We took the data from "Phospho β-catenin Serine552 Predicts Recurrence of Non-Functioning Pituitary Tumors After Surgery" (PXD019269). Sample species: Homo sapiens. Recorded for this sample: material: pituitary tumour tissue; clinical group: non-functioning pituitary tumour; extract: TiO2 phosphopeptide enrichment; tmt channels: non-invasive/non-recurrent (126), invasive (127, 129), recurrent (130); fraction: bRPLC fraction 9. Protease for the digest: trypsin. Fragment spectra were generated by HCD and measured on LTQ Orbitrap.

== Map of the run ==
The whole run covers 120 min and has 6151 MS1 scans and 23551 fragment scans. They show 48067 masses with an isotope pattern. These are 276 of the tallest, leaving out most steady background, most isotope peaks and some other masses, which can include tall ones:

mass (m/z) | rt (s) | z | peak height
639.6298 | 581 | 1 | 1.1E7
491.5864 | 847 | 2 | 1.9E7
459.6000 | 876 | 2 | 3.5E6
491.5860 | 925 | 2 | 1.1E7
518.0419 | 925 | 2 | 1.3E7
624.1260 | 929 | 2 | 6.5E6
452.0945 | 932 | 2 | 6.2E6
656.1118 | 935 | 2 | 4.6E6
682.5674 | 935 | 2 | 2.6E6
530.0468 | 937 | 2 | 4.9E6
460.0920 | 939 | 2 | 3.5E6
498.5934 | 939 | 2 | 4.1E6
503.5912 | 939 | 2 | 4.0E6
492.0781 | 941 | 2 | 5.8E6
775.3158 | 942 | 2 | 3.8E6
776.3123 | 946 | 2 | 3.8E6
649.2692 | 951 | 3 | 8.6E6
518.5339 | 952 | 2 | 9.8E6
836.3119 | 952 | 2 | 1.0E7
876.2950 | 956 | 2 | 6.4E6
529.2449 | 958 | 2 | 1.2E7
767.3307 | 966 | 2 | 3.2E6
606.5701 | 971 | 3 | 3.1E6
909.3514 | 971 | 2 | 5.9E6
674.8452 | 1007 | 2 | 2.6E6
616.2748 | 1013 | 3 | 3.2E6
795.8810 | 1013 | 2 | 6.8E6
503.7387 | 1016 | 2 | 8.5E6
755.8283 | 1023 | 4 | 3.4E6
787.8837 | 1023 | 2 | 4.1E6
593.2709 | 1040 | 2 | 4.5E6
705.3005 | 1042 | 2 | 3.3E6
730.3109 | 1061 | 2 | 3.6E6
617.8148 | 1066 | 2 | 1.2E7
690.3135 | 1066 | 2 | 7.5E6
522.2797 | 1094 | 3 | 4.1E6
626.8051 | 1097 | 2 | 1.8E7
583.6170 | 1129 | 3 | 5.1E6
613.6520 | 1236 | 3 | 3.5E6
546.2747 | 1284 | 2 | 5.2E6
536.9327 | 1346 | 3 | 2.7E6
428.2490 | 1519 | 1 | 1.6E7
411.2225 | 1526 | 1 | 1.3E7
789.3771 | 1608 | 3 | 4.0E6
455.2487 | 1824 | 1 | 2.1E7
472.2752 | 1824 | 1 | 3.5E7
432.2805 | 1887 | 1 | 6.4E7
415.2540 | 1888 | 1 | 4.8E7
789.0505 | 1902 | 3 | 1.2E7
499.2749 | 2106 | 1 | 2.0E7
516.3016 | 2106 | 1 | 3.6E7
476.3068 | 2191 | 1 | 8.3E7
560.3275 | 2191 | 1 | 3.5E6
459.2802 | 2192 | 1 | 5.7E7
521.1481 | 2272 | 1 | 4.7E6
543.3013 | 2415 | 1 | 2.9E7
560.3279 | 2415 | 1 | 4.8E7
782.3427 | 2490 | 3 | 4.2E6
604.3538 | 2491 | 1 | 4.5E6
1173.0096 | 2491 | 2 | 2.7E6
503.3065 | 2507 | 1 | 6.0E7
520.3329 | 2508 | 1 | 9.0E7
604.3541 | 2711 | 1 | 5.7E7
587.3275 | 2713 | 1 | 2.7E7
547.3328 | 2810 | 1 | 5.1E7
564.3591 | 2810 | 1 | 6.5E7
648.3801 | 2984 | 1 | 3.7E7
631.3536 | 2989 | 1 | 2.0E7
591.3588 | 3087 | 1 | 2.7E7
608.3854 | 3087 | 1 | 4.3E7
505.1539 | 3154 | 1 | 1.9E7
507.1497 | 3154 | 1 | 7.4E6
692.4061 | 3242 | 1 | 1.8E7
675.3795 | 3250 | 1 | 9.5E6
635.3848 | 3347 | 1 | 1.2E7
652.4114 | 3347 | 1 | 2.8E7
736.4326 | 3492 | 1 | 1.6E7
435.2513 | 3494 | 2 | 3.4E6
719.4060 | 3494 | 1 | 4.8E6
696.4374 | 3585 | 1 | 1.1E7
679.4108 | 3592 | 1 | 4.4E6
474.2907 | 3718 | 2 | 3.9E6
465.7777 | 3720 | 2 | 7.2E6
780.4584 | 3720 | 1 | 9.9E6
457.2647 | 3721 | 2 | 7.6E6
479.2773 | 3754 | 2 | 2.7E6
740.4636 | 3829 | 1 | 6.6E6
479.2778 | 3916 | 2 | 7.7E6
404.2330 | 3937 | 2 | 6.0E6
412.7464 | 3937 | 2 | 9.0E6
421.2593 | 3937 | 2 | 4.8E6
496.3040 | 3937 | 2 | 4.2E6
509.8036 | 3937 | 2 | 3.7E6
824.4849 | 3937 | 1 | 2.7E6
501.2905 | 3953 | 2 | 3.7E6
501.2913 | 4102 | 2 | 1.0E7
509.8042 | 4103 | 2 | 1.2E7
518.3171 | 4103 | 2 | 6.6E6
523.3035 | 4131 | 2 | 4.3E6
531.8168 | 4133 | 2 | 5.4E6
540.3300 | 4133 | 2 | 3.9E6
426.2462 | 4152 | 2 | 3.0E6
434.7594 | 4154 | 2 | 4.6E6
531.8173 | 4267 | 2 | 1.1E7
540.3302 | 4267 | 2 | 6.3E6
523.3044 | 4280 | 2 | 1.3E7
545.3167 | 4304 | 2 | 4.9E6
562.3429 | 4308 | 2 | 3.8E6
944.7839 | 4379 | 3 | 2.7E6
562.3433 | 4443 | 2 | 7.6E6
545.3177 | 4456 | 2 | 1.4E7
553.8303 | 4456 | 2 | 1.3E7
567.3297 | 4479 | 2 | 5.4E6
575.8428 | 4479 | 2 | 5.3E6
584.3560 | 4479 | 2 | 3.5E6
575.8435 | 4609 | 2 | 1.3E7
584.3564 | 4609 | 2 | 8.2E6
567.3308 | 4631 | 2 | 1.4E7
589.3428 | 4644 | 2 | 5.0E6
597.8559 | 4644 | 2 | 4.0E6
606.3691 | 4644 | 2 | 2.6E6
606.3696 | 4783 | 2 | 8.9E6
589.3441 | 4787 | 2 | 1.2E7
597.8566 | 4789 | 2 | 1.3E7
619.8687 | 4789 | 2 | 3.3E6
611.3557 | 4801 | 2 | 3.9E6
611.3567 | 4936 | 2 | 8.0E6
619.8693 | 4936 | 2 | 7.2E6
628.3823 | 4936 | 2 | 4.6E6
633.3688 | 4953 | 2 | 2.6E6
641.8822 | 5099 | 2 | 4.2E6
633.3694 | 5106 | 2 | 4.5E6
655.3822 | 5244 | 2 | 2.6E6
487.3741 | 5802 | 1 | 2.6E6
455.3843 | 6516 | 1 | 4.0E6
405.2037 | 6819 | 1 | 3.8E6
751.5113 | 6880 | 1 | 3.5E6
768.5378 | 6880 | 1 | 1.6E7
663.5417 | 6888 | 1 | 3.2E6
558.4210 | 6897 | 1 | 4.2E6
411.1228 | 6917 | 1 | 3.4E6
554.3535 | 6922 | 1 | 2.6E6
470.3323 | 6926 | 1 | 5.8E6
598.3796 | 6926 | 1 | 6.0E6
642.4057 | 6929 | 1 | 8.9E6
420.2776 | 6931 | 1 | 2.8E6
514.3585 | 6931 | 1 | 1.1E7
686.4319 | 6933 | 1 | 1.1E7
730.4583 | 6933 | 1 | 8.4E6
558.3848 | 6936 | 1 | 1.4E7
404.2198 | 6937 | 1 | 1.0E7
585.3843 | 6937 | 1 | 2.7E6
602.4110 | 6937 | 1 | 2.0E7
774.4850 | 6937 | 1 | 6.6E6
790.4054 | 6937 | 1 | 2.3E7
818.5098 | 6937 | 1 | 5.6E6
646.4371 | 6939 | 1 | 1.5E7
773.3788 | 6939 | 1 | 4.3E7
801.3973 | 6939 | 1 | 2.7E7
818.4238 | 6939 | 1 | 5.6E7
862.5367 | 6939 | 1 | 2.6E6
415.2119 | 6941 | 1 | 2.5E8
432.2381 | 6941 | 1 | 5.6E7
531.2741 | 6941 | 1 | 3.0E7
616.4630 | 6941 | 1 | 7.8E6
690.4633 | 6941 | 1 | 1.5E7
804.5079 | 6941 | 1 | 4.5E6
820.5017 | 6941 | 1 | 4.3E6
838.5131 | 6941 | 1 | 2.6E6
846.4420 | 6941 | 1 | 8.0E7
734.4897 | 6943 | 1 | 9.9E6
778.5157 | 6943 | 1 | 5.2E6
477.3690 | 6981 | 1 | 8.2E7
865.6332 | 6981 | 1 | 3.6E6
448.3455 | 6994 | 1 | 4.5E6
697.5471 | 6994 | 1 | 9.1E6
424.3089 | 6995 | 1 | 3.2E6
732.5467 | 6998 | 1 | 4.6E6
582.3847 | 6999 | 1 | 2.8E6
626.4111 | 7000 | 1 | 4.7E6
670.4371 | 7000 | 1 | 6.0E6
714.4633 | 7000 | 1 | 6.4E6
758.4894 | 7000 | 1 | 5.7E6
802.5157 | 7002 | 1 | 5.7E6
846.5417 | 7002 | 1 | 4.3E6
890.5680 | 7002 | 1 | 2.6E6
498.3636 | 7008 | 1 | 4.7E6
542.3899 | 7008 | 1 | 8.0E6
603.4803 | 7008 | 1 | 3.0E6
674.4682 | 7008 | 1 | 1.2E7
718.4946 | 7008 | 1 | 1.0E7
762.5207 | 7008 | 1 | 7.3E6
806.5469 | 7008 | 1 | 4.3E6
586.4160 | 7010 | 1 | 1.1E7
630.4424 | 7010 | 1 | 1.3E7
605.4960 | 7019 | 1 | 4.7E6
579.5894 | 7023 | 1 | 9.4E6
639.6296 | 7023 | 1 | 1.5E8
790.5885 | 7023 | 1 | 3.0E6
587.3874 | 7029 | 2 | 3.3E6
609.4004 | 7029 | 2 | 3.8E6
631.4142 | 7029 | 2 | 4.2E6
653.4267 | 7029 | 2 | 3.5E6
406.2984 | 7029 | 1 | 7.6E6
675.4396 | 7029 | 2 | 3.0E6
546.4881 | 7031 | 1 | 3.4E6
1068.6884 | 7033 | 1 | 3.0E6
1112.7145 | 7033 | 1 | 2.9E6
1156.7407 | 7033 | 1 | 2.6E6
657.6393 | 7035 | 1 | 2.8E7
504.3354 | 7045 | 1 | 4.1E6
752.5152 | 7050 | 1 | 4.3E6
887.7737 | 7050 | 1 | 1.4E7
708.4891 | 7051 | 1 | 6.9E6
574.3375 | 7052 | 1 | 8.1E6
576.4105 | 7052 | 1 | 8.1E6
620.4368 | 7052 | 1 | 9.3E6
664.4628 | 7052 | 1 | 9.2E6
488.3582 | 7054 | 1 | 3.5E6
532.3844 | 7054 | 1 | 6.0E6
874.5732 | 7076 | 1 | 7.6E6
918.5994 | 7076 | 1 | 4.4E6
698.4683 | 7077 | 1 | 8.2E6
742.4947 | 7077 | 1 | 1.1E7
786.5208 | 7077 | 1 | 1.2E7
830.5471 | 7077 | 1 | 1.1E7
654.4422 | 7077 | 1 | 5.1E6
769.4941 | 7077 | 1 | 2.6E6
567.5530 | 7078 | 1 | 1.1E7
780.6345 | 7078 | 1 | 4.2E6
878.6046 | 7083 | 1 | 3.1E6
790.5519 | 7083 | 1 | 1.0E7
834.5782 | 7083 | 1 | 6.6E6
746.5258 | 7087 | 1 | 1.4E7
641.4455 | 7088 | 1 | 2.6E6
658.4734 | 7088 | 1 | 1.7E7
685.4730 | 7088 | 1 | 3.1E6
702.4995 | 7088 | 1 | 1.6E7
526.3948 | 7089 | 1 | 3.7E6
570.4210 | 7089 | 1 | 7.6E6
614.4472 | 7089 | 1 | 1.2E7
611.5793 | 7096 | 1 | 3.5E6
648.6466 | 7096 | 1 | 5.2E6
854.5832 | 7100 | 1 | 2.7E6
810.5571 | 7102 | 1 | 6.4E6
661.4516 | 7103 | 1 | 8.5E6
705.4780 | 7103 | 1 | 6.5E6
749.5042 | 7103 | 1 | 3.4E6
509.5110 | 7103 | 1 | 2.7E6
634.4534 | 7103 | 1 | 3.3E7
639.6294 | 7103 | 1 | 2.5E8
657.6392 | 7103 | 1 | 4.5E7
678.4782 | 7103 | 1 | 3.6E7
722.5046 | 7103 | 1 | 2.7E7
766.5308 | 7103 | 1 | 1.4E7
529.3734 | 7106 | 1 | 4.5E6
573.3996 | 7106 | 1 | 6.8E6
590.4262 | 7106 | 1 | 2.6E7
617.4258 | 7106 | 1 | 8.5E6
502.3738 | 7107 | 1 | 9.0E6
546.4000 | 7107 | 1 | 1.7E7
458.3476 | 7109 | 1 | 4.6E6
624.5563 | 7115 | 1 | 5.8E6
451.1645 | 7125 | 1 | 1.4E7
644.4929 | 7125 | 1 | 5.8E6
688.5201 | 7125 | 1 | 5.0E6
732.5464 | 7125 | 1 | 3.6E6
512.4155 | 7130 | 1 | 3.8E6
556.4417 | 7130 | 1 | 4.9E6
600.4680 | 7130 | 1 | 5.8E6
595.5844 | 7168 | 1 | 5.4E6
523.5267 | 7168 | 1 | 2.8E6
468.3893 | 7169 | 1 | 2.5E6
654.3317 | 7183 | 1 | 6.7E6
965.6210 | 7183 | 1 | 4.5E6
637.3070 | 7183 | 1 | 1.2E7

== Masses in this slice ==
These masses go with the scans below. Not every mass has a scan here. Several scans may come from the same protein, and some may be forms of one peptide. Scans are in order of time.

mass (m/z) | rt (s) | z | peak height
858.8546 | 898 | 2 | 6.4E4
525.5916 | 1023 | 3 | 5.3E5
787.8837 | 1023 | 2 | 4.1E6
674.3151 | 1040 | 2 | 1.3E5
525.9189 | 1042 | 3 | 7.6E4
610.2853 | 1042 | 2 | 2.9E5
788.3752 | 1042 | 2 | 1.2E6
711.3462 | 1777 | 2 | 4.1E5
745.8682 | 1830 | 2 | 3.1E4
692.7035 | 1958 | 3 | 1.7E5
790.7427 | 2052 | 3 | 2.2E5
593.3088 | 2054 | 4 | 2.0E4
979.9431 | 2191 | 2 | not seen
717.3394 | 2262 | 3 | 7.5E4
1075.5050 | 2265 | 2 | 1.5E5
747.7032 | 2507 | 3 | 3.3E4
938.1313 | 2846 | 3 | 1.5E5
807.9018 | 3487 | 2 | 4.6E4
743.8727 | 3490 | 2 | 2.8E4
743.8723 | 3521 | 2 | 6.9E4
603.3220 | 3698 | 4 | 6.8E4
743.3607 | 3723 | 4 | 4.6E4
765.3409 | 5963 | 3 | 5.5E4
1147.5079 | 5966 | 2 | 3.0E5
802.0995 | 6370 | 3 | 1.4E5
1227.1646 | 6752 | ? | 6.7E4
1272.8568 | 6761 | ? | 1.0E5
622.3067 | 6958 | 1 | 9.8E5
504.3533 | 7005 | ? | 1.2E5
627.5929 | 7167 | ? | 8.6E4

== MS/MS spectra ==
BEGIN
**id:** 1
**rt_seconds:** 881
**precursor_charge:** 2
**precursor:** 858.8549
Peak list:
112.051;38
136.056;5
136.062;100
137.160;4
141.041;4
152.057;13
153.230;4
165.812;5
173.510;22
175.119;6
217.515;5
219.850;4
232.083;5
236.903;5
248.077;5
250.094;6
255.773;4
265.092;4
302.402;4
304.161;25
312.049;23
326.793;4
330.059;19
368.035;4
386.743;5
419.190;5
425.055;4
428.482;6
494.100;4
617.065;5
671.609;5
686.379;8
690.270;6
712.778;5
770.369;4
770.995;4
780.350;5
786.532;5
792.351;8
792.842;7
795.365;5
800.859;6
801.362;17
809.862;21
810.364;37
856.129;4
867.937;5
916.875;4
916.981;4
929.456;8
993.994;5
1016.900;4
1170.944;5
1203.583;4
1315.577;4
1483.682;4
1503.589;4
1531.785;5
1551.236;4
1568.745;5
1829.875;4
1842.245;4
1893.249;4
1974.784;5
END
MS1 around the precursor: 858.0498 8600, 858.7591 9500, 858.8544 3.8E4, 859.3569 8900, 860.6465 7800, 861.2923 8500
Assigned peaks: y1 +R 175.12, y2 +E 304.16, y3 +D 419.19, b4 686.38, b6 +QD 929.46, y6-H3PO4 690.27, b10-H3PO4 1315.58, precursor-H3PO4++ 809.86, precursor-H3PO4++ isotope 810.36
Candidate: [+229.1629]-ANRDQDSS[+79.9663]DDER
Estimated confidence: 0.50
Competing matches: [+229.1629]-ANRDQDS[+79.9663]SDDER (0.40)
Source protein: DDB1- and CUL4-associated factor 8 (DCAF8, Q5TAQ9)

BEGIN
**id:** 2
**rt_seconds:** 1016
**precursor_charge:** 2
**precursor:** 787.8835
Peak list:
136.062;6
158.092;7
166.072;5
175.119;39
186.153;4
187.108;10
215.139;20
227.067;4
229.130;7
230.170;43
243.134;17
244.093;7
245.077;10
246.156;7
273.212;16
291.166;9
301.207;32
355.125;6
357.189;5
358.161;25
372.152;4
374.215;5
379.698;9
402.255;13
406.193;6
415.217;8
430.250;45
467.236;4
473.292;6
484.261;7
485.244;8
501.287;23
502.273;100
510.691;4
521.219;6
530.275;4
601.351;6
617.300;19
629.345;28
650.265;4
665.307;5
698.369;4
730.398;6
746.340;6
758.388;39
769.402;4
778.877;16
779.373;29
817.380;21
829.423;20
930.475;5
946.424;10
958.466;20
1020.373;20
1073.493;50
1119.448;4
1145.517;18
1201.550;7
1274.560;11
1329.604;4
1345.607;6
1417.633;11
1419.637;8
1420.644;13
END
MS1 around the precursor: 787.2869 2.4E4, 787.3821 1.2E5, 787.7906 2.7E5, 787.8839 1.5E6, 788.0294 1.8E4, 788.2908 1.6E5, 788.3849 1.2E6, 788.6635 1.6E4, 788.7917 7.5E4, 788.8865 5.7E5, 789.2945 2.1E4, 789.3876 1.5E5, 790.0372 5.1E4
Assigned peaks: y1 +R 175.12, y2 +A 246.16, y3 +Q 374.22, y4 +Q 502.27, y5 +D 617.30, y6 +E 746.34, y7 +A 817.38, y8 +E 946.42, y10 +AQ 1145.52, y11 +E 1274.56, b1 +[+229.1629]-A 301.21, b2 +E 430.25, b3 +A 501.29, b4 +Q 629.35, b5 +E 758.39, b6 +A 829.42, b7 +E 958.47, b8 +D 1073.49, b9 +Q 1201.55, b10 +Q 1329.60, y1-NH3 158.09, y2-NH3 229.13, y3-NH3 357.19, y4-H2O 484.26, y4-NH3 485.24, a1 273.21, a2 402.26, a3 473.29, a4 601.35, a7 930.48, precursor-H2O++ 778.88, precursor-NH3++ 779.37, int. ED-H2O 227.07, int. DQ 244.09, int. ED 245.08, int. DQQ 372.15, whole tag 230.17
Candidate: [+229.1629]-AEAQEAEDQQAR
Estimated confidence: 0.99
Source protein: ProSAAS (PCSK1N, Q9UHG2)

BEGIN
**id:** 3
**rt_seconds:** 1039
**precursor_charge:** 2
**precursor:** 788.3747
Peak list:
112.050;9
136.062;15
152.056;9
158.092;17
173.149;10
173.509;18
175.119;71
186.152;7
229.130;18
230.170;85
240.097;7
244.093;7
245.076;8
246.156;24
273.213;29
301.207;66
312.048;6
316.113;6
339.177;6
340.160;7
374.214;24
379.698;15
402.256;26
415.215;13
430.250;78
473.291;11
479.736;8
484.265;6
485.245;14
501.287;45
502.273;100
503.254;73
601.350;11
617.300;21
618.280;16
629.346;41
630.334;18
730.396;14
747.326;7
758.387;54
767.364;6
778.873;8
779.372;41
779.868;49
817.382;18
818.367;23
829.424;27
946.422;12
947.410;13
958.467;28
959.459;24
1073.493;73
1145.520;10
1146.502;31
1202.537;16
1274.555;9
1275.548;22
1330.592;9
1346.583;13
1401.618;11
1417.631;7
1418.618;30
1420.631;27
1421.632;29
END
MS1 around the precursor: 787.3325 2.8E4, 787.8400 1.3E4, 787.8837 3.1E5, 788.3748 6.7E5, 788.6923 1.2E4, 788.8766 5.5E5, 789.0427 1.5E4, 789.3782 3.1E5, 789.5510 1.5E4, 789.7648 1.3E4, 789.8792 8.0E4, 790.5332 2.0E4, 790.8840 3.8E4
Against scan 2, the neutral mass is about 0.98 Da heavier. Shared peaks include scan 2's b4, b5, b6, b7, b8, y1, y2 and y3. Shifted by that mass: that scan's b9 to 1202.54, b10 to 1330.59, y4 to 503.25, y5 to 618.28, y6 to 747.33.
Assigned peaks: y1 +R 175.12, y2 +A 246.16, y3 +Q 374.21, y4 +Q[+0.9840] 503.25, y5 +D 618.28, y6 +E 747.33, y7 +A 818.37, y8 +E 947.41, y10 +AQ 1146.50, y11 +E 1275.55, b1 +[+229.1629]-A 301.21, b2 +E 430.25, b3 +A 501.29, b4 +Q 629.35, b5 +E 758.39, b6 +A 829.42, b7 +E 958.47, b8 +D 1073.49, b9 +Q[+0.9840] 1202.54, b10 +Q 1330.59, y1-NH3 158.09, y2-NH3 229.13, y4-H2O 485.25, a1 273.21, a2 402.26, a3 473.29, a4 601.35, a5 730.40, precursor-H2O++ 779.37, precursor-NH3++ 779.87, int. ED 245.08, int. AED 316.11, whole tag 230.17
Candidate: [+229.1629]-AEAQEAEDQ[+0.9840]QAR
Estimated confidence: 0.95
Source protein: ProSAAS (PCSK1N, Q9UHG2)

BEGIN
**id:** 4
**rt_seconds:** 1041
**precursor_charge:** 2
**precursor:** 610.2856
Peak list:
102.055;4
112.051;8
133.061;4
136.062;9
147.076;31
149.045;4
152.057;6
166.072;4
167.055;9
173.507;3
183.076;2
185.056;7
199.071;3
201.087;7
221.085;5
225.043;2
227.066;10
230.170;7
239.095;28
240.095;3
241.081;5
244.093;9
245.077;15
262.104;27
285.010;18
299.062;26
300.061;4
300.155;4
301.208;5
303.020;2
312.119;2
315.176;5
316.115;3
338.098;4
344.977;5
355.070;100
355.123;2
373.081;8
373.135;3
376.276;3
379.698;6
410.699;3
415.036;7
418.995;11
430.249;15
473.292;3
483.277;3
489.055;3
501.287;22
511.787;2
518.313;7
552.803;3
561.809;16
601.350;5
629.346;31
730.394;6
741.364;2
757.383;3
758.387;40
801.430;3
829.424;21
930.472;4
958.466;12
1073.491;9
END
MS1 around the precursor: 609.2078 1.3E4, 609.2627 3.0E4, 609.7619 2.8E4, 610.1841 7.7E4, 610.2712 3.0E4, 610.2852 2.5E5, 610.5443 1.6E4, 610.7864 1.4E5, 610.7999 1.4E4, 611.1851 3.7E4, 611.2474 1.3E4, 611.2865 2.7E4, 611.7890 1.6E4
Relative to scan 2, the neutral mass is about 355.20 Da lighter. Shared peaks include that scan's b1, b2, b3, b4, b5, b6, b7 and b8. Moved by the same mass: scan 2's y4 to 147.08 (y1 here), y5 to 262.10 (y2 here).
Assigned peaks: y1 +Q 147.08, y2 +D 262.10, b1 +[+229.1629]-A 301.21, b2 +E 430.25, b3 +A 501.29, b4 +Q 629.35, b5 +E 758.39, b6 +A 829.42, b7 +E 958.47, b8 +D 1073.49, y2-H2O 244.09, y2-NH3 245.08, y3-H2O 373.14, b3-H2O 483.28, b5-NH3 741.36, a3 473.29, a4 601.35, a5 730.39, a6 801.43, a7 930.47, int. AED 316.12, imm(E) 102.06, whole tag 230.17
Candidate: [+229.1629]-AEAQEAEDQ
Estimated confidence: 0.99
Source protein: ProSAAS (PCSK1N, Q9UHG2)

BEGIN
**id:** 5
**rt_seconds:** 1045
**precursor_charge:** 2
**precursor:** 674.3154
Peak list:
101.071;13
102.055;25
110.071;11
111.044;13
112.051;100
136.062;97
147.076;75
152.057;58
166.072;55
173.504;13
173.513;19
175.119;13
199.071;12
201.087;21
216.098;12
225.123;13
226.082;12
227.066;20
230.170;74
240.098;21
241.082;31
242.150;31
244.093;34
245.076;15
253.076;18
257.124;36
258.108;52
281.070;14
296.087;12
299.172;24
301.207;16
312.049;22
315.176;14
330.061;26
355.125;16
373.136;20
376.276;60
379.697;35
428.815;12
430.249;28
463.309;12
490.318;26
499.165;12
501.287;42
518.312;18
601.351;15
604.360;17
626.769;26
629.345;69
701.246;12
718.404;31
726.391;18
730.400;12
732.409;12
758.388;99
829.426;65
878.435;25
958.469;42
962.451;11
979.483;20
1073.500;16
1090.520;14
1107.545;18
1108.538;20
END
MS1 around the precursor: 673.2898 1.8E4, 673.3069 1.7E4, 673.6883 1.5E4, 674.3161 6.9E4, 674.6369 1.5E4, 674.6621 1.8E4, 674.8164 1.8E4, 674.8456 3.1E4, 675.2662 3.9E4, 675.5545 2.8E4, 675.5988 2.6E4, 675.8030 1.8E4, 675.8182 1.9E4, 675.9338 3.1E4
Against scan 4, this peptide measures about 128.06 Da heavier. The two peak together, so the shorter may have broken off the longer in the ion source. Recurring here: that scan's b2, b3, b4, b5, b6, b7, b8 and y1.
Assigned peaks: y1 +Q 147.08, b1 +[+229.1629]-A 301.21, b2 +E 430.25, b3 +A 501.29, b4 +Q 629.35, b5 +E 758.39, b6 +A 829.43, b7 +E 958.47, b8 +D 1073.50, y2-H2O 257.12, y2-NH3 258.11, y3-NH3 373.14, a4 601.35, imm(Q) 101.07, imm(E) 102.06, whole tag 230.17
Candidate: [+229.1629]-AEAQEAEDQQ
Estimated confidence: 0.99
Source protein: ProSAAS (PCSK1N, Q9UHG2)

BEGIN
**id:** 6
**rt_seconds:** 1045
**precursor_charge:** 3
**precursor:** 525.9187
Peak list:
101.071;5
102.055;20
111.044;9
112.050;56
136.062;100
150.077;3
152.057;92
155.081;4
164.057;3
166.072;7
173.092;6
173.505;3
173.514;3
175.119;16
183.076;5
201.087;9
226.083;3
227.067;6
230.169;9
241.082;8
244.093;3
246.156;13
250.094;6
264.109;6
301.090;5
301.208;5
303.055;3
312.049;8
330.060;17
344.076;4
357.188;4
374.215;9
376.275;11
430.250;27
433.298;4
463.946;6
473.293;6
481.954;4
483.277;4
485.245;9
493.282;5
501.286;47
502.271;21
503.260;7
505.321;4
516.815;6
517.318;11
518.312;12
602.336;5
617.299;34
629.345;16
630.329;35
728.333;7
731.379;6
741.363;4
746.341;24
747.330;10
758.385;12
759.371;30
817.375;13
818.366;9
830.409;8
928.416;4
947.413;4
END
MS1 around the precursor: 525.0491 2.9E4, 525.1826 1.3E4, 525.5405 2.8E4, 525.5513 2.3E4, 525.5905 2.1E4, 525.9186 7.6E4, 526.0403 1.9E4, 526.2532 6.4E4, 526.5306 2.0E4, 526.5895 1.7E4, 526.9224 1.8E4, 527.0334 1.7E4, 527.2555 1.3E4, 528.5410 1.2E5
Same neutral mass as scan 3, at another charge and at about the same time. A modification may sit on another residue here, which would move the fragments between the two sites. Shared peaks include scan 3's b1, b2, b3, y1, y2 and y3.
Assigned peaks: y1 +R 175.12, y2 +A 246.16, y3 +Q 374.22, y4 +Q 502.27, y5 +D 617.30, y6 +E 746.34, y7 +A 817.38, b1 +[+229.1629]-A 301.21, b2 +E 430.25, b3 +A 501.29, b4 +Q[+0.9840] 630.33, b5 +E 759.37, b6 +A 830.41, y3-NH3 357.19, y4-NH3 485.25, y6-H2O 728.33, y8-H2O 928.42, b3-H2O 483.28, b5-H2O 741.36, a3 473.29, a4 602.34, a5 731.38, imm(Q) 101.07, imm(E) 102.06, whole tag 230.17
Candidate: [+229.1629]-AEAQ[+0.9840]EAEDQQAR
Estimated confidence: 0.95
Source protein: ProSAAS (PCSK1N, Q9UHG2)

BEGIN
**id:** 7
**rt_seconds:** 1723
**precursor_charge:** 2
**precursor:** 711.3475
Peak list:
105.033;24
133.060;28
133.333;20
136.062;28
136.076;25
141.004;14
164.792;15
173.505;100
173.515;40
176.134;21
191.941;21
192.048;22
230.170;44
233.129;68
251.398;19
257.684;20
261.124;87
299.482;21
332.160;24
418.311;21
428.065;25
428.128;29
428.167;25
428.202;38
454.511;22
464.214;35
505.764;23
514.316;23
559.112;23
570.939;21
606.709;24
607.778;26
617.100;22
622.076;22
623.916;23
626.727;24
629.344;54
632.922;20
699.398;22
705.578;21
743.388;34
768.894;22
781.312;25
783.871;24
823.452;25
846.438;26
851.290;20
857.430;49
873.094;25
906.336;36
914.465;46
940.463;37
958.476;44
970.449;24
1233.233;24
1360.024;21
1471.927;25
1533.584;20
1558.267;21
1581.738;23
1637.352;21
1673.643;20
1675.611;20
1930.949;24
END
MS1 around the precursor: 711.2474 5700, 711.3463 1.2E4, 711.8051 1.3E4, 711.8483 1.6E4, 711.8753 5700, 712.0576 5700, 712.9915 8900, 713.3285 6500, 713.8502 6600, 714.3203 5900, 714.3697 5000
Assigned peaks: y1 +N 133.06, y4 +PYA 464.21, b3 +[+229.1629]-GNI 514.32, b4 +D 629.34, b5 +N 743.39, b6 +N 857.43, b7 +T 958.48, b7-H2O 940.46, imm(Y) 136.08, whole tag 230.17
Candidate: [+229.1629]-GNIDNNTPYAN
Estimated confidence: 0.99
Source protein: EGF-like repeat and discoidin I-like domain-containing protein 3 (EDIL3, O43854)

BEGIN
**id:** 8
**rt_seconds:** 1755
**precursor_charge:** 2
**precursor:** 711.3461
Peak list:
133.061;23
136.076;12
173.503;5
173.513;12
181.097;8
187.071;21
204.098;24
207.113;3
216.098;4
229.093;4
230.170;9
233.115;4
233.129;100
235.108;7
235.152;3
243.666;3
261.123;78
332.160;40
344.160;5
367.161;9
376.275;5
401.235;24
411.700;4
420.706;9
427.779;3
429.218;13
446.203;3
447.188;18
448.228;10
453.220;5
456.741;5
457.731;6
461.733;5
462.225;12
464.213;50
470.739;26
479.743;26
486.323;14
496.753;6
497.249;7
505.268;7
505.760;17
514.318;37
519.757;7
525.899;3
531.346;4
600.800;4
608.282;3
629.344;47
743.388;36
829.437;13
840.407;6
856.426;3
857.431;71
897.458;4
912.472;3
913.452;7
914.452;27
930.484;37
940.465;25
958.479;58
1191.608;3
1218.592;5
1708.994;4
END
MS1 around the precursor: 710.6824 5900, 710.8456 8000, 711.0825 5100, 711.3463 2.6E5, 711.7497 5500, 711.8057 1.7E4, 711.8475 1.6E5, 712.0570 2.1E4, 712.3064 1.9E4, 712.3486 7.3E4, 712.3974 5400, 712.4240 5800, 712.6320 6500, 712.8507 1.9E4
Same precursor as scan 7. Recurring here: scan 7's b3, b4, b5, b6, b7, y1 and y4.
Assigned peaks: y1 +N 133.06, y2 +A 204.10, y3 +Y 367.16, y4 +P 464.21, b2 +[+229.1629]-GN 401.24, b3 +I 514.32, b4 +D 629.34, b5 +N 743.39, b6 +N 857.43, b7 +T 958.48, b9 +PY 1218.59, y2-NH3 187.07, y4-H2O 446.20, y4-NH3 447.19, b6-NH3 840.41, b7-H2O 940.47, a3 486.32, a6 829.44, a7 930.48, int. YA-CO 207.11, int. NT 216.10, int. NN 229.09, int. PY-CO 233.13, int. YA 235.11, int. PY 261.12, int. PYA 332.16, imm(Y) 136.08, whole tag 230.17
Candidate: [+229.1629]-GNIDNNTPYAN
Estimated confidence: 0.99
Source protein: EGF-like repeat and discoidin I-like domain-containing protein 3 (EDIL3, O43854)

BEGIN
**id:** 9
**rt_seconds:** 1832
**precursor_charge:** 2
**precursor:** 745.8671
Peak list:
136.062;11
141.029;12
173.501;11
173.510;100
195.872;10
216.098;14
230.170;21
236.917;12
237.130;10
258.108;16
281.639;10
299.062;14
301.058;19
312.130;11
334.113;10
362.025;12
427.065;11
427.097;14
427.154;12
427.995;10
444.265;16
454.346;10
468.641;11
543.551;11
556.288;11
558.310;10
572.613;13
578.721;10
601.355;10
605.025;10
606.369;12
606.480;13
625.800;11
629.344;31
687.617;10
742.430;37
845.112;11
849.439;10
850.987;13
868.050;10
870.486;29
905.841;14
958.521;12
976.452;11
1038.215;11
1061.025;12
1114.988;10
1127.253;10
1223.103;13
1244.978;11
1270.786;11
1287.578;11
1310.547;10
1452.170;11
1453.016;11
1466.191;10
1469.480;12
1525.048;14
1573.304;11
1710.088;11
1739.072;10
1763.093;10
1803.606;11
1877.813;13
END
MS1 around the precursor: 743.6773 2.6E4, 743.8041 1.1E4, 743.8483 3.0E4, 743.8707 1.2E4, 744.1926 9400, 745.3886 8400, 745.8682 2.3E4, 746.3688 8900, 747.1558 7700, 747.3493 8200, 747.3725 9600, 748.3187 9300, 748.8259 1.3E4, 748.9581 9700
Assigned peaks: b2 +[+229.1629]-VD 444.27, b3 +N 558.31, b4 +A 629.34, b5 +L 742.43, b6 +Q 870.49, y2-H2O 258.11, whole tag 230.17
Candidate: [+229.1629]-VDNALQSGNSQE
Estimated confidence: 0.70
Source protein: Immunoglobulin kappa constant (IGKC, P01834) (or a close relative), if the peptide is right

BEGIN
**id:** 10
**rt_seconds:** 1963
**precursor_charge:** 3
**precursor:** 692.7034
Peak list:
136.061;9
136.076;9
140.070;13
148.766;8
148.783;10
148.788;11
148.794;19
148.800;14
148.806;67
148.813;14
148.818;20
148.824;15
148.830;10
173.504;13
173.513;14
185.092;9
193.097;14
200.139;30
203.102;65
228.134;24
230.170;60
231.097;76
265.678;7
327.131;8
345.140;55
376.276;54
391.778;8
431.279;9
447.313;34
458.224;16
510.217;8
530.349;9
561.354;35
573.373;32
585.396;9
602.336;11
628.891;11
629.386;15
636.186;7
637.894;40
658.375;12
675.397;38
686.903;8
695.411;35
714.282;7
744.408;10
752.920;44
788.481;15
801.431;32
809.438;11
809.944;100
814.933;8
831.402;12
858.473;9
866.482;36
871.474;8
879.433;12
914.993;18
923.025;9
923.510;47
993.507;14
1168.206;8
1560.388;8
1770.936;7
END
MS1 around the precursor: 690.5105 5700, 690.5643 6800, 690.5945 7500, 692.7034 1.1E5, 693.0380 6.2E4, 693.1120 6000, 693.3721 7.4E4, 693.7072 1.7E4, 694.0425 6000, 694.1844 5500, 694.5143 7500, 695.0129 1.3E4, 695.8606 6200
Assigned peaks: y1 +K[+229.1629] 376.28, y2 +A 447.31, y3 +N 561.35, y4 +N 675.40, y5 +L 788.48, y6++ +K[+229.1629] 573.37, y7++ +E 637.89, y8++ +D 695.41, y9++ +D 752.92, y10++ +N 809.94, y11++ +L 866.48, y12++ +N 923.51, b2 +TE 231.10, b3 +N 345.14, b4 +L 458.22, y4-NH3 658.38, y7-H2O++ 628.89, y7-NH3++ 629.39, y9-NH3++ 744.41, y10-NH3++ 801.43, y12-NH3++ 914.99, b3-H2O 327.13, a2 203.10, int. NL-CO 200.14, int. NL 228.13, int. DEK[+229.1629] 602.34, whole tag 230.17
Candidate: TENLNDDEK[+229.1629]LNNAK[+229.1629]
Estimated confidence: 0.99
Source protein: Plastin-2 (LCP1, P13796)

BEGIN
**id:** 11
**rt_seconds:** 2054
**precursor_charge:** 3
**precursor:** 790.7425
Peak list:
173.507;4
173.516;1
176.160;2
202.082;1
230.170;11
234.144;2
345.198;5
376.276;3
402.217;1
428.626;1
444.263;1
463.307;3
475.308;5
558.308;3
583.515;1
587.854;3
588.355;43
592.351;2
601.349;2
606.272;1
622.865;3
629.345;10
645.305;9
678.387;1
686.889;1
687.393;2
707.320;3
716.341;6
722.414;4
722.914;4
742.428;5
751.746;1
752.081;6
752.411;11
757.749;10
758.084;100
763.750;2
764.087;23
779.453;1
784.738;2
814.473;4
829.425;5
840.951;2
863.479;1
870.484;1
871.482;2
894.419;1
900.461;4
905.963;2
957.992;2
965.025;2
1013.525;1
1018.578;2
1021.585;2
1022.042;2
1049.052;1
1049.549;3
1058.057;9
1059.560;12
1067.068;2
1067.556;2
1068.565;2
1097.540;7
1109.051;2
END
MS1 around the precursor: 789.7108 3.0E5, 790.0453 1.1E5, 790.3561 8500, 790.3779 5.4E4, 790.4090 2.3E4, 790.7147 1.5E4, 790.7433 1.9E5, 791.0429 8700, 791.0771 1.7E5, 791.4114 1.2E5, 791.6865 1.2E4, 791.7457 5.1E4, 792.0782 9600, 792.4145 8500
Assigned peaks: y1 +K[+229.1629] 376.28, y2 +S 463.31, y3 +E 592.35, y4++ +K[+229.1629] 475.31, y6++ +PE 588.36, y14++ 1013.53, b1 +[+229.1629]-D 345.20, b2 +G 402.22, b4 +QD 645.31, b5 +A 716.34, b6 +I 829.43, b7 +A 900.46, y7-H3PO4++ 622.87, y8-H3PO4++ 686.89, y9-H3PO4++ 722.41, y11-H3PO4++ 814.47, b9-H3PO4 1097.54, b12-H3PO4++ 840.95, precursor-H3PO4+++ 758.08, precursor-H2O+++ 784.74, whole tag 230.17, y8-H3PO4++ isotope 687.39, y9-H3PO4++ isotope 722.91
Candidate: [+229.1629]-DGQDAIAQS[+79.9663]PEK[+229.1629]ESK[+229.1629]
Estimated confidence: 0.99
Source protein: SAFB-like transcription modulator (SLTM, Q9NWH9)

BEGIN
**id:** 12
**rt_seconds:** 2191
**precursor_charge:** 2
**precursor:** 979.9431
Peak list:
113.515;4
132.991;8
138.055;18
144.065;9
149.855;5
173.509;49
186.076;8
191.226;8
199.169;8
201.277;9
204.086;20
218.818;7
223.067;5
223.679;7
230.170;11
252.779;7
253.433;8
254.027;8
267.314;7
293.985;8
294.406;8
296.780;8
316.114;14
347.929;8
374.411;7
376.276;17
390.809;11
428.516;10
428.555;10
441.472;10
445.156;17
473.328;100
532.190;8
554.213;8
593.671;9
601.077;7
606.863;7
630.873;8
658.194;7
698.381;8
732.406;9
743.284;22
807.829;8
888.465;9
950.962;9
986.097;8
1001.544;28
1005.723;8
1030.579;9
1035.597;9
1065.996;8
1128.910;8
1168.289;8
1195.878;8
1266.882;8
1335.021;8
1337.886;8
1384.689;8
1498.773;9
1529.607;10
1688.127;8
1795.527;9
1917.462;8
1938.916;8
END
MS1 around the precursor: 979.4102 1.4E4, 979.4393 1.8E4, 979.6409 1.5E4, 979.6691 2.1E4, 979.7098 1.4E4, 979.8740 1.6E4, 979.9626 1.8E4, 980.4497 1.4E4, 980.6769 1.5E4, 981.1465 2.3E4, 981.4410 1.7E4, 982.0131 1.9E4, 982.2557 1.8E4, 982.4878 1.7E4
Assigned peaks: y1 +K[+229.1629] 376.28, y2 +P 473.33, y5 +GSD 732.41, b3 +[+42.0106]-SEG 316.11, b4 +E 445.16, b5 +S 532.19, y7-H3PO4 888.47, y8-H3PO4 1001.54, b7-H2O 743.28, whole tag 230.17
Candidate: [+42.0106]-SEGESQTVLS[+79.9663]SGSDPK[+229.1629]
Estimated confidence: 0.50
Competing matches: [+42.0106]-SEGESQTVLSS[+79.9663]GSDPK[+229.1629] (0.45)
Source protein: Nuclear receptor-binding protein (NRBP1, Q9UHY1)

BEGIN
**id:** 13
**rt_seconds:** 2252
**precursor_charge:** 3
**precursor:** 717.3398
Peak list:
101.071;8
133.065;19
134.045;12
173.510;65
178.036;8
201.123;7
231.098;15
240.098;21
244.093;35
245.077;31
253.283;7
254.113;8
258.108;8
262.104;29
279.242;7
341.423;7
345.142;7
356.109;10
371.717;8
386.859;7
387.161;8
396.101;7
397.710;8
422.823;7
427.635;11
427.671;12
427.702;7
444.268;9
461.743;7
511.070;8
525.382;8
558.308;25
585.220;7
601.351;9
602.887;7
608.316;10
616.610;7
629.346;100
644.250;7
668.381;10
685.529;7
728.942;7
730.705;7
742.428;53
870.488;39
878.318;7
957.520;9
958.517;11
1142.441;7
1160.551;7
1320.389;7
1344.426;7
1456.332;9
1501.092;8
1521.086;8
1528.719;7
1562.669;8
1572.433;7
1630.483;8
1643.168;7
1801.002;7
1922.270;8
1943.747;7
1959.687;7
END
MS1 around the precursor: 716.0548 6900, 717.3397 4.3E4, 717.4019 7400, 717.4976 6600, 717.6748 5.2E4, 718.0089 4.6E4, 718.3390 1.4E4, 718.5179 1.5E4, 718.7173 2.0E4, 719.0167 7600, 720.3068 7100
Assigned peaks: y1 +D 134.05, y2 +Q 262.10, b2 +[+229.1629]-VD 444.27, b3 +N 558.31, b4 +A 629.35, b5 +L 742.43, b6 +Q 870.49, b7 +S 957.52, y2-H2O 244.09, y2-NH3 245.08, a4 601.35, int. VT 201.12, int. TE 231.10, int. QE-H2O 240.10, int. QE 258.11, int. SQE 345.14, int. QSGN 387.16, imm(Q) 101.07, b7 isotope 958.52
Candidate: [+229.1629]-VDNALQSGNSQESVTEQD
Estimated confidence: 0.90
Source protein: Immunoglobulin kappa constant (IGKC, P01834) (or a close relative)

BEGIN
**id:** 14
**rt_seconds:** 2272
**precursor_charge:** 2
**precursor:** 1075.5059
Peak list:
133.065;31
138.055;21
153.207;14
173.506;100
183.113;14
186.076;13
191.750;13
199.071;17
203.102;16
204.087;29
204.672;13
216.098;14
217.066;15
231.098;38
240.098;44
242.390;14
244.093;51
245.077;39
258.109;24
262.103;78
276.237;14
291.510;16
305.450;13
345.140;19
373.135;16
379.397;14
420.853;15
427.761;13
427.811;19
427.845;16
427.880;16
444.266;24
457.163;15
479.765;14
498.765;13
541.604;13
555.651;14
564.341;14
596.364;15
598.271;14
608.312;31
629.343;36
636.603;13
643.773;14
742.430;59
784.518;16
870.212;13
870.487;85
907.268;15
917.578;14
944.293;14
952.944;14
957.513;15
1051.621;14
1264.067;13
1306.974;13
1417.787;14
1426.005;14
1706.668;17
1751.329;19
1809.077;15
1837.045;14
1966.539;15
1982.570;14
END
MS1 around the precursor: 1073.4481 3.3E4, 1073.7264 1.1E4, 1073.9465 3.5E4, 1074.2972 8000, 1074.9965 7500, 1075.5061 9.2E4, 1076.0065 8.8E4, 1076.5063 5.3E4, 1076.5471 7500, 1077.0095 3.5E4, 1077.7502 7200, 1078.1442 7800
The same neutral mass as scan 13, in a different charge state and at about the same time. Recurring here: scan 13's b2, b4, b5, b6, b7 and y2.
Assigned peaks: y2 +QD 262.10, b2 +[+229.1629]-VD 444.27, b4 +NA 629.34, b5 +L 742.43, b6 +Q 870.49, b7 +S 957.51, y2-H2O 244.09, y2-NH3 245.08, y3-H2O 373.14, int. SQE 345.14
Candidate: [+229.1629]-VDNALQSGNSQESVTEQD
Estimated confidence: 0.90
Source protein: Immunoglobulin kappa constant (IGKC, P01834) (or a close relative)

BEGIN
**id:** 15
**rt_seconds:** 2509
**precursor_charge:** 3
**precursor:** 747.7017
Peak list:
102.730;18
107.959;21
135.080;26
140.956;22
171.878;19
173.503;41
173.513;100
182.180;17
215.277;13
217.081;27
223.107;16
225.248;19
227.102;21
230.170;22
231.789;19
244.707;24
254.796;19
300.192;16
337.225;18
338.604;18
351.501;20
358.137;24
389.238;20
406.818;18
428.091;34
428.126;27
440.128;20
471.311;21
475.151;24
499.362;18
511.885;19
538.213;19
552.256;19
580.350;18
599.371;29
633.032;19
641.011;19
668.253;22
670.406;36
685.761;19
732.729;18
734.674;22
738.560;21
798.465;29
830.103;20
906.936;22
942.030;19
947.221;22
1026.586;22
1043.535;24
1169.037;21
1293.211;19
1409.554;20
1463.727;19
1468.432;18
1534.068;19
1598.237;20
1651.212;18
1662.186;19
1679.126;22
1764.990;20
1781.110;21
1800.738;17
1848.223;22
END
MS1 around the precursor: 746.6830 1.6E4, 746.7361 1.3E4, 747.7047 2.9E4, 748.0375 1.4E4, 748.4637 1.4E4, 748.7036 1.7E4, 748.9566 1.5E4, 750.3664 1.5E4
Assigned peaks: b2 +[+229.1629]-QL 471.31, b3 +Q 599.37, b4 +A 670.41, b5 +Q 798.47, y2-NH3 217.08, whole tag 230.17
Candidate: [+229.1629]-QLQAQIDNQNDPEVGQQS
Estimated confidence: 0.75
Source protein: G-protein coupled receptor-associated sorting protein 2 (GPRASP2, Q96D09), if the peptide is right

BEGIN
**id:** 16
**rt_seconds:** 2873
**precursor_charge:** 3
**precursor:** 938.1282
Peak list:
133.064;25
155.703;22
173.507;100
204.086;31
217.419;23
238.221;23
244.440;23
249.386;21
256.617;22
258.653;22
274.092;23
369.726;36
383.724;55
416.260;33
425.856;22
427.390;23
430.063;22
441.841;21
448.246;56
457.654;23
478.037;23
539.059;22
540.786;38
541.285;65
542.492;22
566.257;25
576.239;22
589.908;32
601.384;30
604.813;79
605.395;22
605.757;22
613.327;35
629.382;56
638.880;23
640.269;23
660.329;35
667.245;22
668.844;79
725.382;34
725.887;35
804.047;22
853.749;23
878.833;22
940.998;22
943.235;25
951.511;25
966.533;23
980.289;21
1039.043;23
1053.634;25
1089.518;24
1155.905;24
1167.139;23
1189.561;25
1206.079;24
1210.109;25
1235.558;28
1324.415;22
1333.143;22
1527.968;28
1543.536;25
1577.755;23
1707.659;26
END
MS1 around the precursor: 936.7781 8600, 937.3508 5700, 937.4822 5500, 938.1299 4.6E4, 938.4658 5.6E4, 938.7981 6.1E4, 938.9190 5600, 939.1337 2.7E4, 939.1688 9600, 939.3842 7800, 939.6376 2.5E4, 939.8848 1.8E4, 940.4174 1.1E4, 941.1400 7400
Assigned peaks: y3 +LQR 416.26, y5 +ED 660.33, y10 1235.56, b4 629.38, b5++ +H 383.72, b6++ +E 448.25, b7 +A 966.53, b8++ +N 540.79, b9++ +Q 604.81, b10++ +Q 668.84, b11++ +L 725.38, a4 601.38, b11++ isotope 725.89
Candidate: [+229.1629]-GTQLHEANQQLQFENNAEDLQR
Estimated confidence: 0.99
Source protein: Spectrin alpha chain, erythrocytic 1 (SPTA1, P02549)

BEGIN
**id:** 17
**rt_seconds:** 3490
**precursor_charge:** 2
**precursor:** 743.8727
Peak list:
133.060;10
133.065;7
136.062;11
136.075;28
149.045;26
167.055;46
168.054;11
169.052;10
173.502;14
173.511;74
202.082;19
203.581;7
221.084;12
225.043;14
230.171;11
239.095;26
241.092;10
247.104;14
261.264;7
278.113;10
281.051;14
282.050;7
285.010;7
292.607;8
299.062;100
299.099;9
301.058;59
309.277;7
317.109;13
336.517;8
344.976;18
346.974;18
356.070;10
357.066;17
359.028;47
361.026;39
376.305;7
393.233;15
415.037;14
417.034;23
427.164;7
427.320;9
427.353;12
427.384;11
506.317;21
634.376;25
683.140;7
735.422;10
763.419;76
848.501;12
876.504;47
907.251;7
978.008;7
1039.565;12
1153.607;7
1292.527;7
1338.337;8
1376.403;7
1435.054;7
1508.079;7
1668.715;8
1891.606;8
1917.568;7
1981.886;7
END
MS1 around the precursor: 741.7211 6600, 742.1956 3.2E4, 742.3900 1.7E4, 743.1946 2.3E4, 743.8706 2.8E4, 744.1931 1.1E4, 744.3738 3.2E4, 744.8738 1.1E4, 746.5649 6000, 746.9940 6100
Assigned peaks: y1 +N 133.06, y2 +N 247.10, b1 +[+229.1629]-Y 393.23, b2 +L 506.32, b3 +Q 634.38, b4 +E 763.42, b5 +I 876.50, b6 +Y 1039.57, b7 +N 1153.61, y3-NH3 317.11, a4 735.42, a5 848.50, imm(Y) 136.08, whole tag 230.17
Candidate: [+229.1629]-YLQEIYNSNN
Estimated confidence: 0.99
Source protein: Fibrinogen gamma chain (FGG, P02679)

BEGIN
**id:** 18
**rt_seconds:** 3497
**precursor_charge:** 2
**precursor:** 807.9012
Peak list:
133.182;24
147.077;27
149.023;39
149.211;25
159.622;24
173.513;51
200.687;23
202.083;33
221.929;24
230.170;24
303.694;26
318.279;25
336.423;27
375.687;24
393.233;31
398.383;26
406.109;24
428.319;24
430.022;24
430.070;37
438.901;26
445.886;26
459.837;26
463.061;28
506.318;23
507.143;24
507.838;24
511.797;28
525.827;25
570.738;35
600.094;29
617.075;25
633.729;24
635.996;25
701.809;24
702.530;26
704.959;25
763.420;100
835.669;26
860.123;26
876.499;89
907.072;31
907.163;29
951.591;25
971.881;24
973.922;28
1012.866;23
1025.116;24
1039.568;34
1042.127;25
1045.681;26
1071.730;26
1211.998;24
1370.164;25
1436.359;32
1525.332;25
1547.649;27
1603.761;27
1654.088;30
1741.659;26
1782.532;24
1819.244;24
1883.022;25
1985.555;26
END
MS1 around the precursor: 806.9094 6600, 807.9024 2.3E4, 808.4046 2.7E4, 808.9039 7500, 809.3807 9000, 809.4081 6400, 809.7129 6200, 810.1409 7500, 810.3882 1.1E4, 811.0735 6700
Compared with scan 17, the neutral mass is about 128.06 Da heavier. Shared peaks include that scan's b1, b2, b4, b5 and b6.
Assigned peaks: y1 +Q 147.08, b1 +[+229.1629]-Y 393.23, b2 +L 506.32, b4 +QE 763.42, b5 +I 876.50, b6 +Y 1039.57, whole tag 230.17
Candidate: [+229.1629]-YLQEIYNSNNQ
Estimated confidence: 0.99
Source protein: Fibrinogen gamma chain (FGG, P02679)

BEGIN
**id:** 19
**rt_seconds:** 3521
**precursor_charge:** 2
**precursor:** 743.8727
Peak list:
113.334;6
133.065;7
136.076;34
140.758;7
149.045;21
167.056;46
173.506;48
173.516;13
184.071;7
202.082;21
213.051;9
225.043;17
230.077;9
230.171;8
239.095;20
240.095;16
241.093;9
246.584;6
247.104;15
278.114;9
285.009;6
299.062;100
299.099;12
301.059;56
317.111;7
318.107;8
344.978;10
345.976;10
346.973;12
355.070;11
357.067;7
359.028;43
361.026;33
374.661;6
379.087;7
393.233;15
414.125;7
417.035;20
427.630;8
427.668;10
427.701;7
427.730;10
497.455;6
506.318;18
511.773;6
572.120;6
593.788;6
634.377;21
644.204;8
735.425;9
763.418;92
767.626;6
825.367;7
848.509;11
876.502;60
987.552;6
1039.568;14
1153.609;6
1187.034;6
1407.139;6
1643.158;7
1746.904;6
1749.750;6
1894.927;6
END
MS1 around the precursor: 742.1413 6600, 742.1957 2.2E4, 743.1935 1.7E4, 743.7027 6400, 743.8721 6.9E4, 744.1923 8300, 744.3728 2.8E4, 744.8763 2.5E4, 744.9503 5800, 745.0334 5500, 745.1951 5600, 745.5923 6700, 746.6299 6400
The same precursor as scan 17. The peaks in common include that scan's b1, b2, b3, b4, b5, b6, b7 and y2.
Assigned peaks: y2 +NN 247.10, b1 +[+229.1629]-Y 393.23, b2 +L 506.32, b3 +Q 634.38, b4 +E 763.42, b5 +I 876.50, b6 +Y 1039.57, b7 +N 1153.61, y2-NH3 230.08, y3-NH3 317.11, a4 735.43, a5 848.51, imm(Y) 136.08, whole tag 230.17
Candidate: [+229.1629]-YLQEIYNSNN
Estimated confidence: 0.99
Source protein: Fibrinogen gamma chain (FGG, P02679)

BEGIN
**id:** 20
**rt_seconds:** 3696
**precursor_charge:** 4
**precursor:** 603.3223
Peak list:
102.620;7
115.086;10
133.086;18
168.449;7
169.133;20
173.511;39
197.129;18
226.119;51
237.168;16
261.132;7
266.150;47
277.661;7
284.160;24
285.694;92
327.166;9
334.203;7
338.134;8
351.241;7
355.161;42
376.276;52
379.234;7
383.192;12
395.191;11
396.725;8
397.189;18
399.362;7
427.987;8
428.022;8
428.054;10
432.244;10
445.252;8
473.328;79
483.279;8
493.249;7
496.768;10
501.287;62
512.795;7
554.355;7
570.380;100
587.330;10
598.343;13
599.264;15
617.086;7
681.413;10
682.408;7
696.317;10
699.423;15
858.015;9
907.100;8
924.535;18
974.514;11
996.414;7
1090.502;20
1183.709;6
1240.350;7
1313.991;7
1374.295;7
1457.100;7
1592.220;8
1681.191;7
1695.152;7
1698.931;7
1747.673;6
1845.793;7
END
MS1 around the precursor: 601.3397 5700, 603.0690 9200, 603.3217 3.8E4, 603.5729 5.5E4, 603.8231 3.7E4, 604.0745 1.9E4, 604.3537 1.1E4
Assigned peaks: y1 +K[+229.1629] 376.28, y2 +P 473.33, y2++ 237.17, y3 +P 570.38, y3++ 285.69, y4 +E 699.42, y6 +PQ 924.54, b3 +[+229.1629]-STT[+79.9663] 599.26, b4 +P 696.32, b8 1090.50, y4-H2O 681.41, b3-H3PO4 501.29, b4-H3PO4 598.34, int. PV-CO 169.13, int. PV 197.13, int. PQ 226.12, int. PPA 266.15, int. PVS 284.16, int. PQE 355.16, int. PPAE 395.19
Candidate: [+229.1629]-STT[+79.9663]PPPAEPVSLPQEPPK[+229.1629]
Estimated confidence: 0.45
Competing matches: [+229.1629]-ST[+79.9663]TPPPAEPVSLPQEPPK[+229.1629] (0.30); [+229.1629]-S[+79.9663]TTPPPAEPVSLPQEPPK[+229.1629] (0.15)
Source protein: Ras GTPase-activating protein-binding protein 2 (G3BP2, Q9UN86)

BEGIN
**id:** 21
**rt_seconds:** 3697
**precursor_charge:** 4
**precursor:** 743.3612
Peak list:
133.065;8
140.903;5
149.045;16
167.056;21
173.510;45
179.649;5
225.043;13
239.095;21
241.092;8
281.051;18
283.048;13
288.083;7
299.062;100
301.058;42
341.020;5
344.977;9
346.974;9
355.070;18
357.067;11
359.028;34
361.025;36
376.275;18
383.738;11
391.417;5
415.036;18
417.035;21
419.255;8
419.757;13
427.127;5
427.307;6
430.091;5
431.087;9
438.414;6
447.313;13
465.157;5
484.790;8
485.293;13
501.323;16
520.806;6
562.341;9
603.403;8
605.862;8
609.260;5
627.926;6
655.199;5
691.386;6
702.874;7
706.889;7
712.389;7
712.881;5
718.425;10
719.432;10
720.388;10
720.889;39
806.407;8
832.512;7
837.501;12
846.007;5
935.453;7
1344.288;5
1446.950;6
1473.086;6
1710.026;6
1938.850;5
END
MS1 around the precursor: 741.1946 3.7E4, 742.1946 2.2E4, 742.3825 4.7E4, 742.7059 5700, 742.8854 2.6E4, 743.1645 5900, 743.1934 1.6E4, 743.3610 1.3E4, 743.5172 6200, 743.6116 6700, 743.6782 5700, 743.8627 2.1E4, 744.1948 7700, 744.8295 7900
Assigned peaks: y1 +K[+229.1629] 376.28, y2 +A 447.31, y3 +D 562.34, y4 +E 691.39, y5 +D 806.41, y6 +E 935.45, b3 +[+229.1629]-GTL 501.32, b7 837.50
Candidate: [+229.1629]-GTLPPAALES[+79.9663]SDSANTTIEDEDAK[+229.1629]
Estimated confidence: 0.30
Competing matches: [+229.1629]-GTLPPAALESS[+79.9663]DSANTTIEDEDAK[+229.1629] (0.20); [+229.1629]-GTLPPAALESSDS[+79.9663]ANTTIEDEDAK[+229.1629] (0.20); [+229.1629]-GTLPPAALESSDSANTT[+79.9663]IEDEDAK[+229.1629] (0.10)
Source protein: Isoform 2 of Calcium/calmodulin-dependent protein kinase type II subunit beta (CAMK2B, Q13554-3), if the peptide is right

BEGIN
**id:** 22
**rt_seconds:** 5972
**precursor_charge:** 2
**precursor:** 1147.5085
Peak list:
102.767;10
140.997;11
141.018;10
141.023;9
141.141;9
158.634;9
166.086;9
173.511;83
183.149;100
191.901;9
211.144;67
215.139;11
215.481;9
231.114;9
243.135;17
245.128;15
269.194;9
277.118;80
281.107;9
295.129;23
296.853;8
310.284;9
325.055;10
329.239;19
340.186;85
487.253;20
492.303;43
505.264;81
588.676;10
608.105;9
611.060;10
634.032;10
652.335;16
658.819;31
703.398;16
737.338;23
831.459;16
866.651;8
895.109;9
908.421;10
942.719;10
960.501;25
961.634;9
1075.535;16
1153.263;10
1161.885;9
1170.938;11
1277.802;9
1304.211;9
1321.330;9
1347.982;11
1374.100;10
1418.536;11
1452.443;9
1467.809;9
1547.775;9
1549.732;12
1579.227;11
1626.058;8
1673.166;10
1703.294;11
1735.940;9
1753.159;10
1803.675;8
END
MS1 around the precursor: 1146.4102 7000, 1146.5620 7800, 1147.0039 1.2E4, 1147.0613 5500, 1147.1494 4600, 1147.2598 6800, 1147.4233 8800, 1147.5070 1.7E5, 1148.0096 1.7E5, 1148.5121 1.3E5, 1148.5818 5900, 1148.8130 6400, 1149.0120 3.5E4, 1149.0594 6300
Assigned peaks: y1 +F 166.09, y2 +E 295.13, y4 +PL 505.26, y5 +F 652.34, b1 +[+229.1629]-V 329.24, b2 +Y 492.30, b4 +PN 703.40, b6 +GA 831.46, b7 +E 960.50, b8 +D 1075.54, y2-H2O 277.12, y4-H2O 487.25, int. PLE 340.19
Candidate: [+229.1629]-VYPNGAEDES[+79.9663]AEAFPLEF
Estimated confidence: 0.99
Source protein: Pro-opiomelanocortin (POMC, P01189)

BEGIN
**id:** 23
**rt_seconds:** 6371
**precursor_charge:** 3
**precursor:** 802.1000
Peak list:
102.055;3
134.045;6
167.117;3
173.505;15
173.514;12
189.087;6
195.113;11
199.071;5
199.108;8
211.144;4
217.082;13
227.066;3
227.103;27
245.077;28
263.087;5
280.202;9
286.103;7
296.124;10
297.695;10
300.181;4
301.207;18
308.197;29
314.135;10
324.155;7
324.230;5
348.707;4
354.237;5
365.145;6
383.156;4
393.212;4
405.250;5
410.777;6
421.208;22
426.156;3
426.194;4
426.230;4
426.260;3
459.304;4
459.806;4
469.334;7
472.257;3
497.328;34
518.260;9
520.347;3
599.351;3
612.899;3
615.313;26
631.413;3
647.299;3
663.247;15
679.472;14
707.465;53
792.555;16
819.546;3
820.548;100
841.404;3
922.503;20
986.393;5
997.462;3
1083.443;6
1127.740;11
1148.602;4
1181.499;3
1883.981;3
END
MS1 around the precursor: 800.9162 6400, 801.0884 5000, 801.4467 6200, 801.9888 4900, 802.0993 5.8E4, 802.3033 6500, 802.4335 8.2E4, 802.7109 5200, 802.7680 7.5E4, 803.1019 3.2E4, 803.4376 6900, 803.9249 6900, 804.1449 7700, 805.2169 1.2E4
Assigned peaks: y1 +D 134.05, y2 +E 263.09, y6 663.25, y9 +PPE 986.39, y10 +P 1083.44, b1 +[+229.1629]-A 301.21, b3 +PV 497.33, b5 +PL 707.47, b6 +L 820.55, b9 +PPL 1127.74, y2-H2O 245.08, a3 469.33, a5 679.47, a6 792.56, int. PP-CO 167.12, int. ES-CO 189.09, int. PP 195.11, int. ES-H2O 199.07, int. PE-CO 199.11, int. PL 211.14, int. ES 217.08, int. PE 227.10, int. PES-H2O 296.12, int. LPP 308.20, int. PES 314.14, int. PPE 324.16, int. PLL 324.23, int. PPLP 405.25, int. PPPE 421.21, int. PPPPE 518.26, int. PVPLL 520.35, int. PPLPPP 599.35, int. PPPPPE 615.31, int. PLLPPL 631.41, int. PPPEPE 647.30, imm(E) 102.06
Candidate: [+229.1629]-APVPLLPPLPPPPPEPESSED
Estimated confidence: 0.99
Source protein: Methyl-CpG-binding protein 2 (MECP2, P51608)

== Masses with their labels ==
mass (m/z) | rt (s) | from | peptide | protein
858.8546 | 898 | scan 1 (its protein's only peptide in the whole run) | [+229.1629]-ANRDQDSS[+79.9663]DDER (site uncertain) | DCAF8 (rests on one peptide)
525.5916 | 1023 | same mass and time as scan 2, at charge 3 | [+229.1629]-AEAQEAEDQQAR | PCSK1N
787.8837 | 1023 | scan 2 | [+229.1629]-AEAQEAEDQQAR | PCSK1N
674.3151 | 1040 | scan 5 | [+229.1629]-AEAQEAEDQQ | PCSK1N
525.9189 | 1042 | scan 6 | [+229.1629]-AEAQ[+0.9840]EAEDQQAR | PCSK1N
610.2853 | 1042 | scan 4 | [+229.1629]-AEAQEAEDQ | PCSK1N
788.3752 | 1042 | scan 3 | [+229.1629]-AEAQEAEDQ[+0.9840]QAR | PCSK1N
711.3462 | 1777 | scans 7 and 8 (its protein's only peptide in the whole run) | [+229.1629]-GNIDNNTPYAN | EDIL3 (rests on one peptide)
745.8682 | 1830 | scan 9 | [+229.1629]-VDNALQSGNSQE (uncertain) | IGKC (or a close relative), if the peptide is right
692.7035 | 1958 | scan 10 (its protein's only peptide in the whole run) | TENLNDDEK[+229.1629]LNNAK[+229.1629] | LCP1 (rests on one peptide)
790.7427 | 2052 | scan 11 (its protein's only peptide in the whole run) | [+229.1629]-DGQDAIAQS[+79.9663]PEK[+229.1629]ESK[+229.1629] | SLTM (rests on one peptide)
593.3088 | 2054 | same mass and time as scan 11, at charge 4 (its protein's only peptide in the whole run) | [+229.1629]-DGQDAIAQS[+79.9663]PEK[+229.1629]ESK[+229.1629] | SLTM (rests on one peptide)
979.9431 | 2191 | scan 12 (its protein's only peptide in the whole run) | [+42.0106]-SEGESQTVLS[+79.9663]SGSDPK[+229.1629] (site uncertain) | NRBP1 (rests on one peptide)
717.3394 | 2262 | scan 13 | [+229.1629]-VDNALQSGNSQESVTEQD | IGKC (or a close relative)
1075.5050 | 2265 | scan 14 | [+229.1629]-VDNALQSGNSQESVTEQD | IGKC (or a close relative)
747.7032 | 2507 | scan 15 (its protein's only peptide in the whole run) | [+229.1629]-QLQAQIDNQNDPEVGQQS (uncertain) | GPRASP2, if the peptide is right (rests on one peptide)
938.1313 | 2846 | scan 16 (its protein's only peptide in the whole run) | [+229.1629]-GTQLHEANQQLQFENNAEDLQR | SPTA1 (rests on one peptide)
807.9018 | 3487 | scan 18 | [+229.1629]-YLQEIYNSNNQ | FGG
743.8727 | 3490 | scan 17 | [+229.1629]-YLQEIYNSNN | FGG
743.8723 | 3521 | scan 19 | [+229.1629]-YLQEIYNSNN | FGG
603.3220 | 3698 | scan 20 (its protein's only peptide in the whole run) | [+229.1629]-STT[+79.9663]PPPAEPVSLPQEPPK[+229.1629] (site uncertain) | G3BP2 (rests on one peptide)
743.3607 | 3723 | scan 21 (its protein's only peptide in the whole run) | [+229.1629]-GTLPPAALES[+79.9663]SDSANTTIEDEDAK[+229.1629] (only a guess) | CAMK2B, if the peptide is right (rests on one peptide)
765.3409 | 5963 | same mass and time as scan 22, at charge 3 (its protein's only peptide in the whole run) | [+229.1629]-VYPNGAEDES[+79.9663]AEAFPLEF | POMC (rests on one peptide)
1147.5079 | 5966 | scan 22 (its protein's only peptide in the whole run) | [+229.1629]-VYPNGAEDES[+79.9663]AEAFPLEF | POMC (rests on one peptide)
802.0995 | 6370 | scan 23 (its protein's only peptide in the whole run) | [+229.1629]-APVPLLPPLPPPPPEPESSED | MECP2 (rests on one peptide)
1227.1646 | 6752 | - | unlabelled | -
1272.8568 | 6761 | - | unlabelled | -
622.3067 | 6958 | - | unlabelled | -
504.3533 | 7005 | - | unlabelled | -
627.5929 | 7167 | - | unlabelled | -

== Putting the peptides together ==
- Scans 2, 3, 4, 5 and 6: 3 peptides of ProSAAS (PCSK1N, Q9UHG2). These scans cover residues 93-104 of its 260 residues.
- Scans 17, 18 and 19: 2 peptides of Fibrinogen gamma chain (FGG, P02679). These scans cover residues 135-145 of its 453 residues.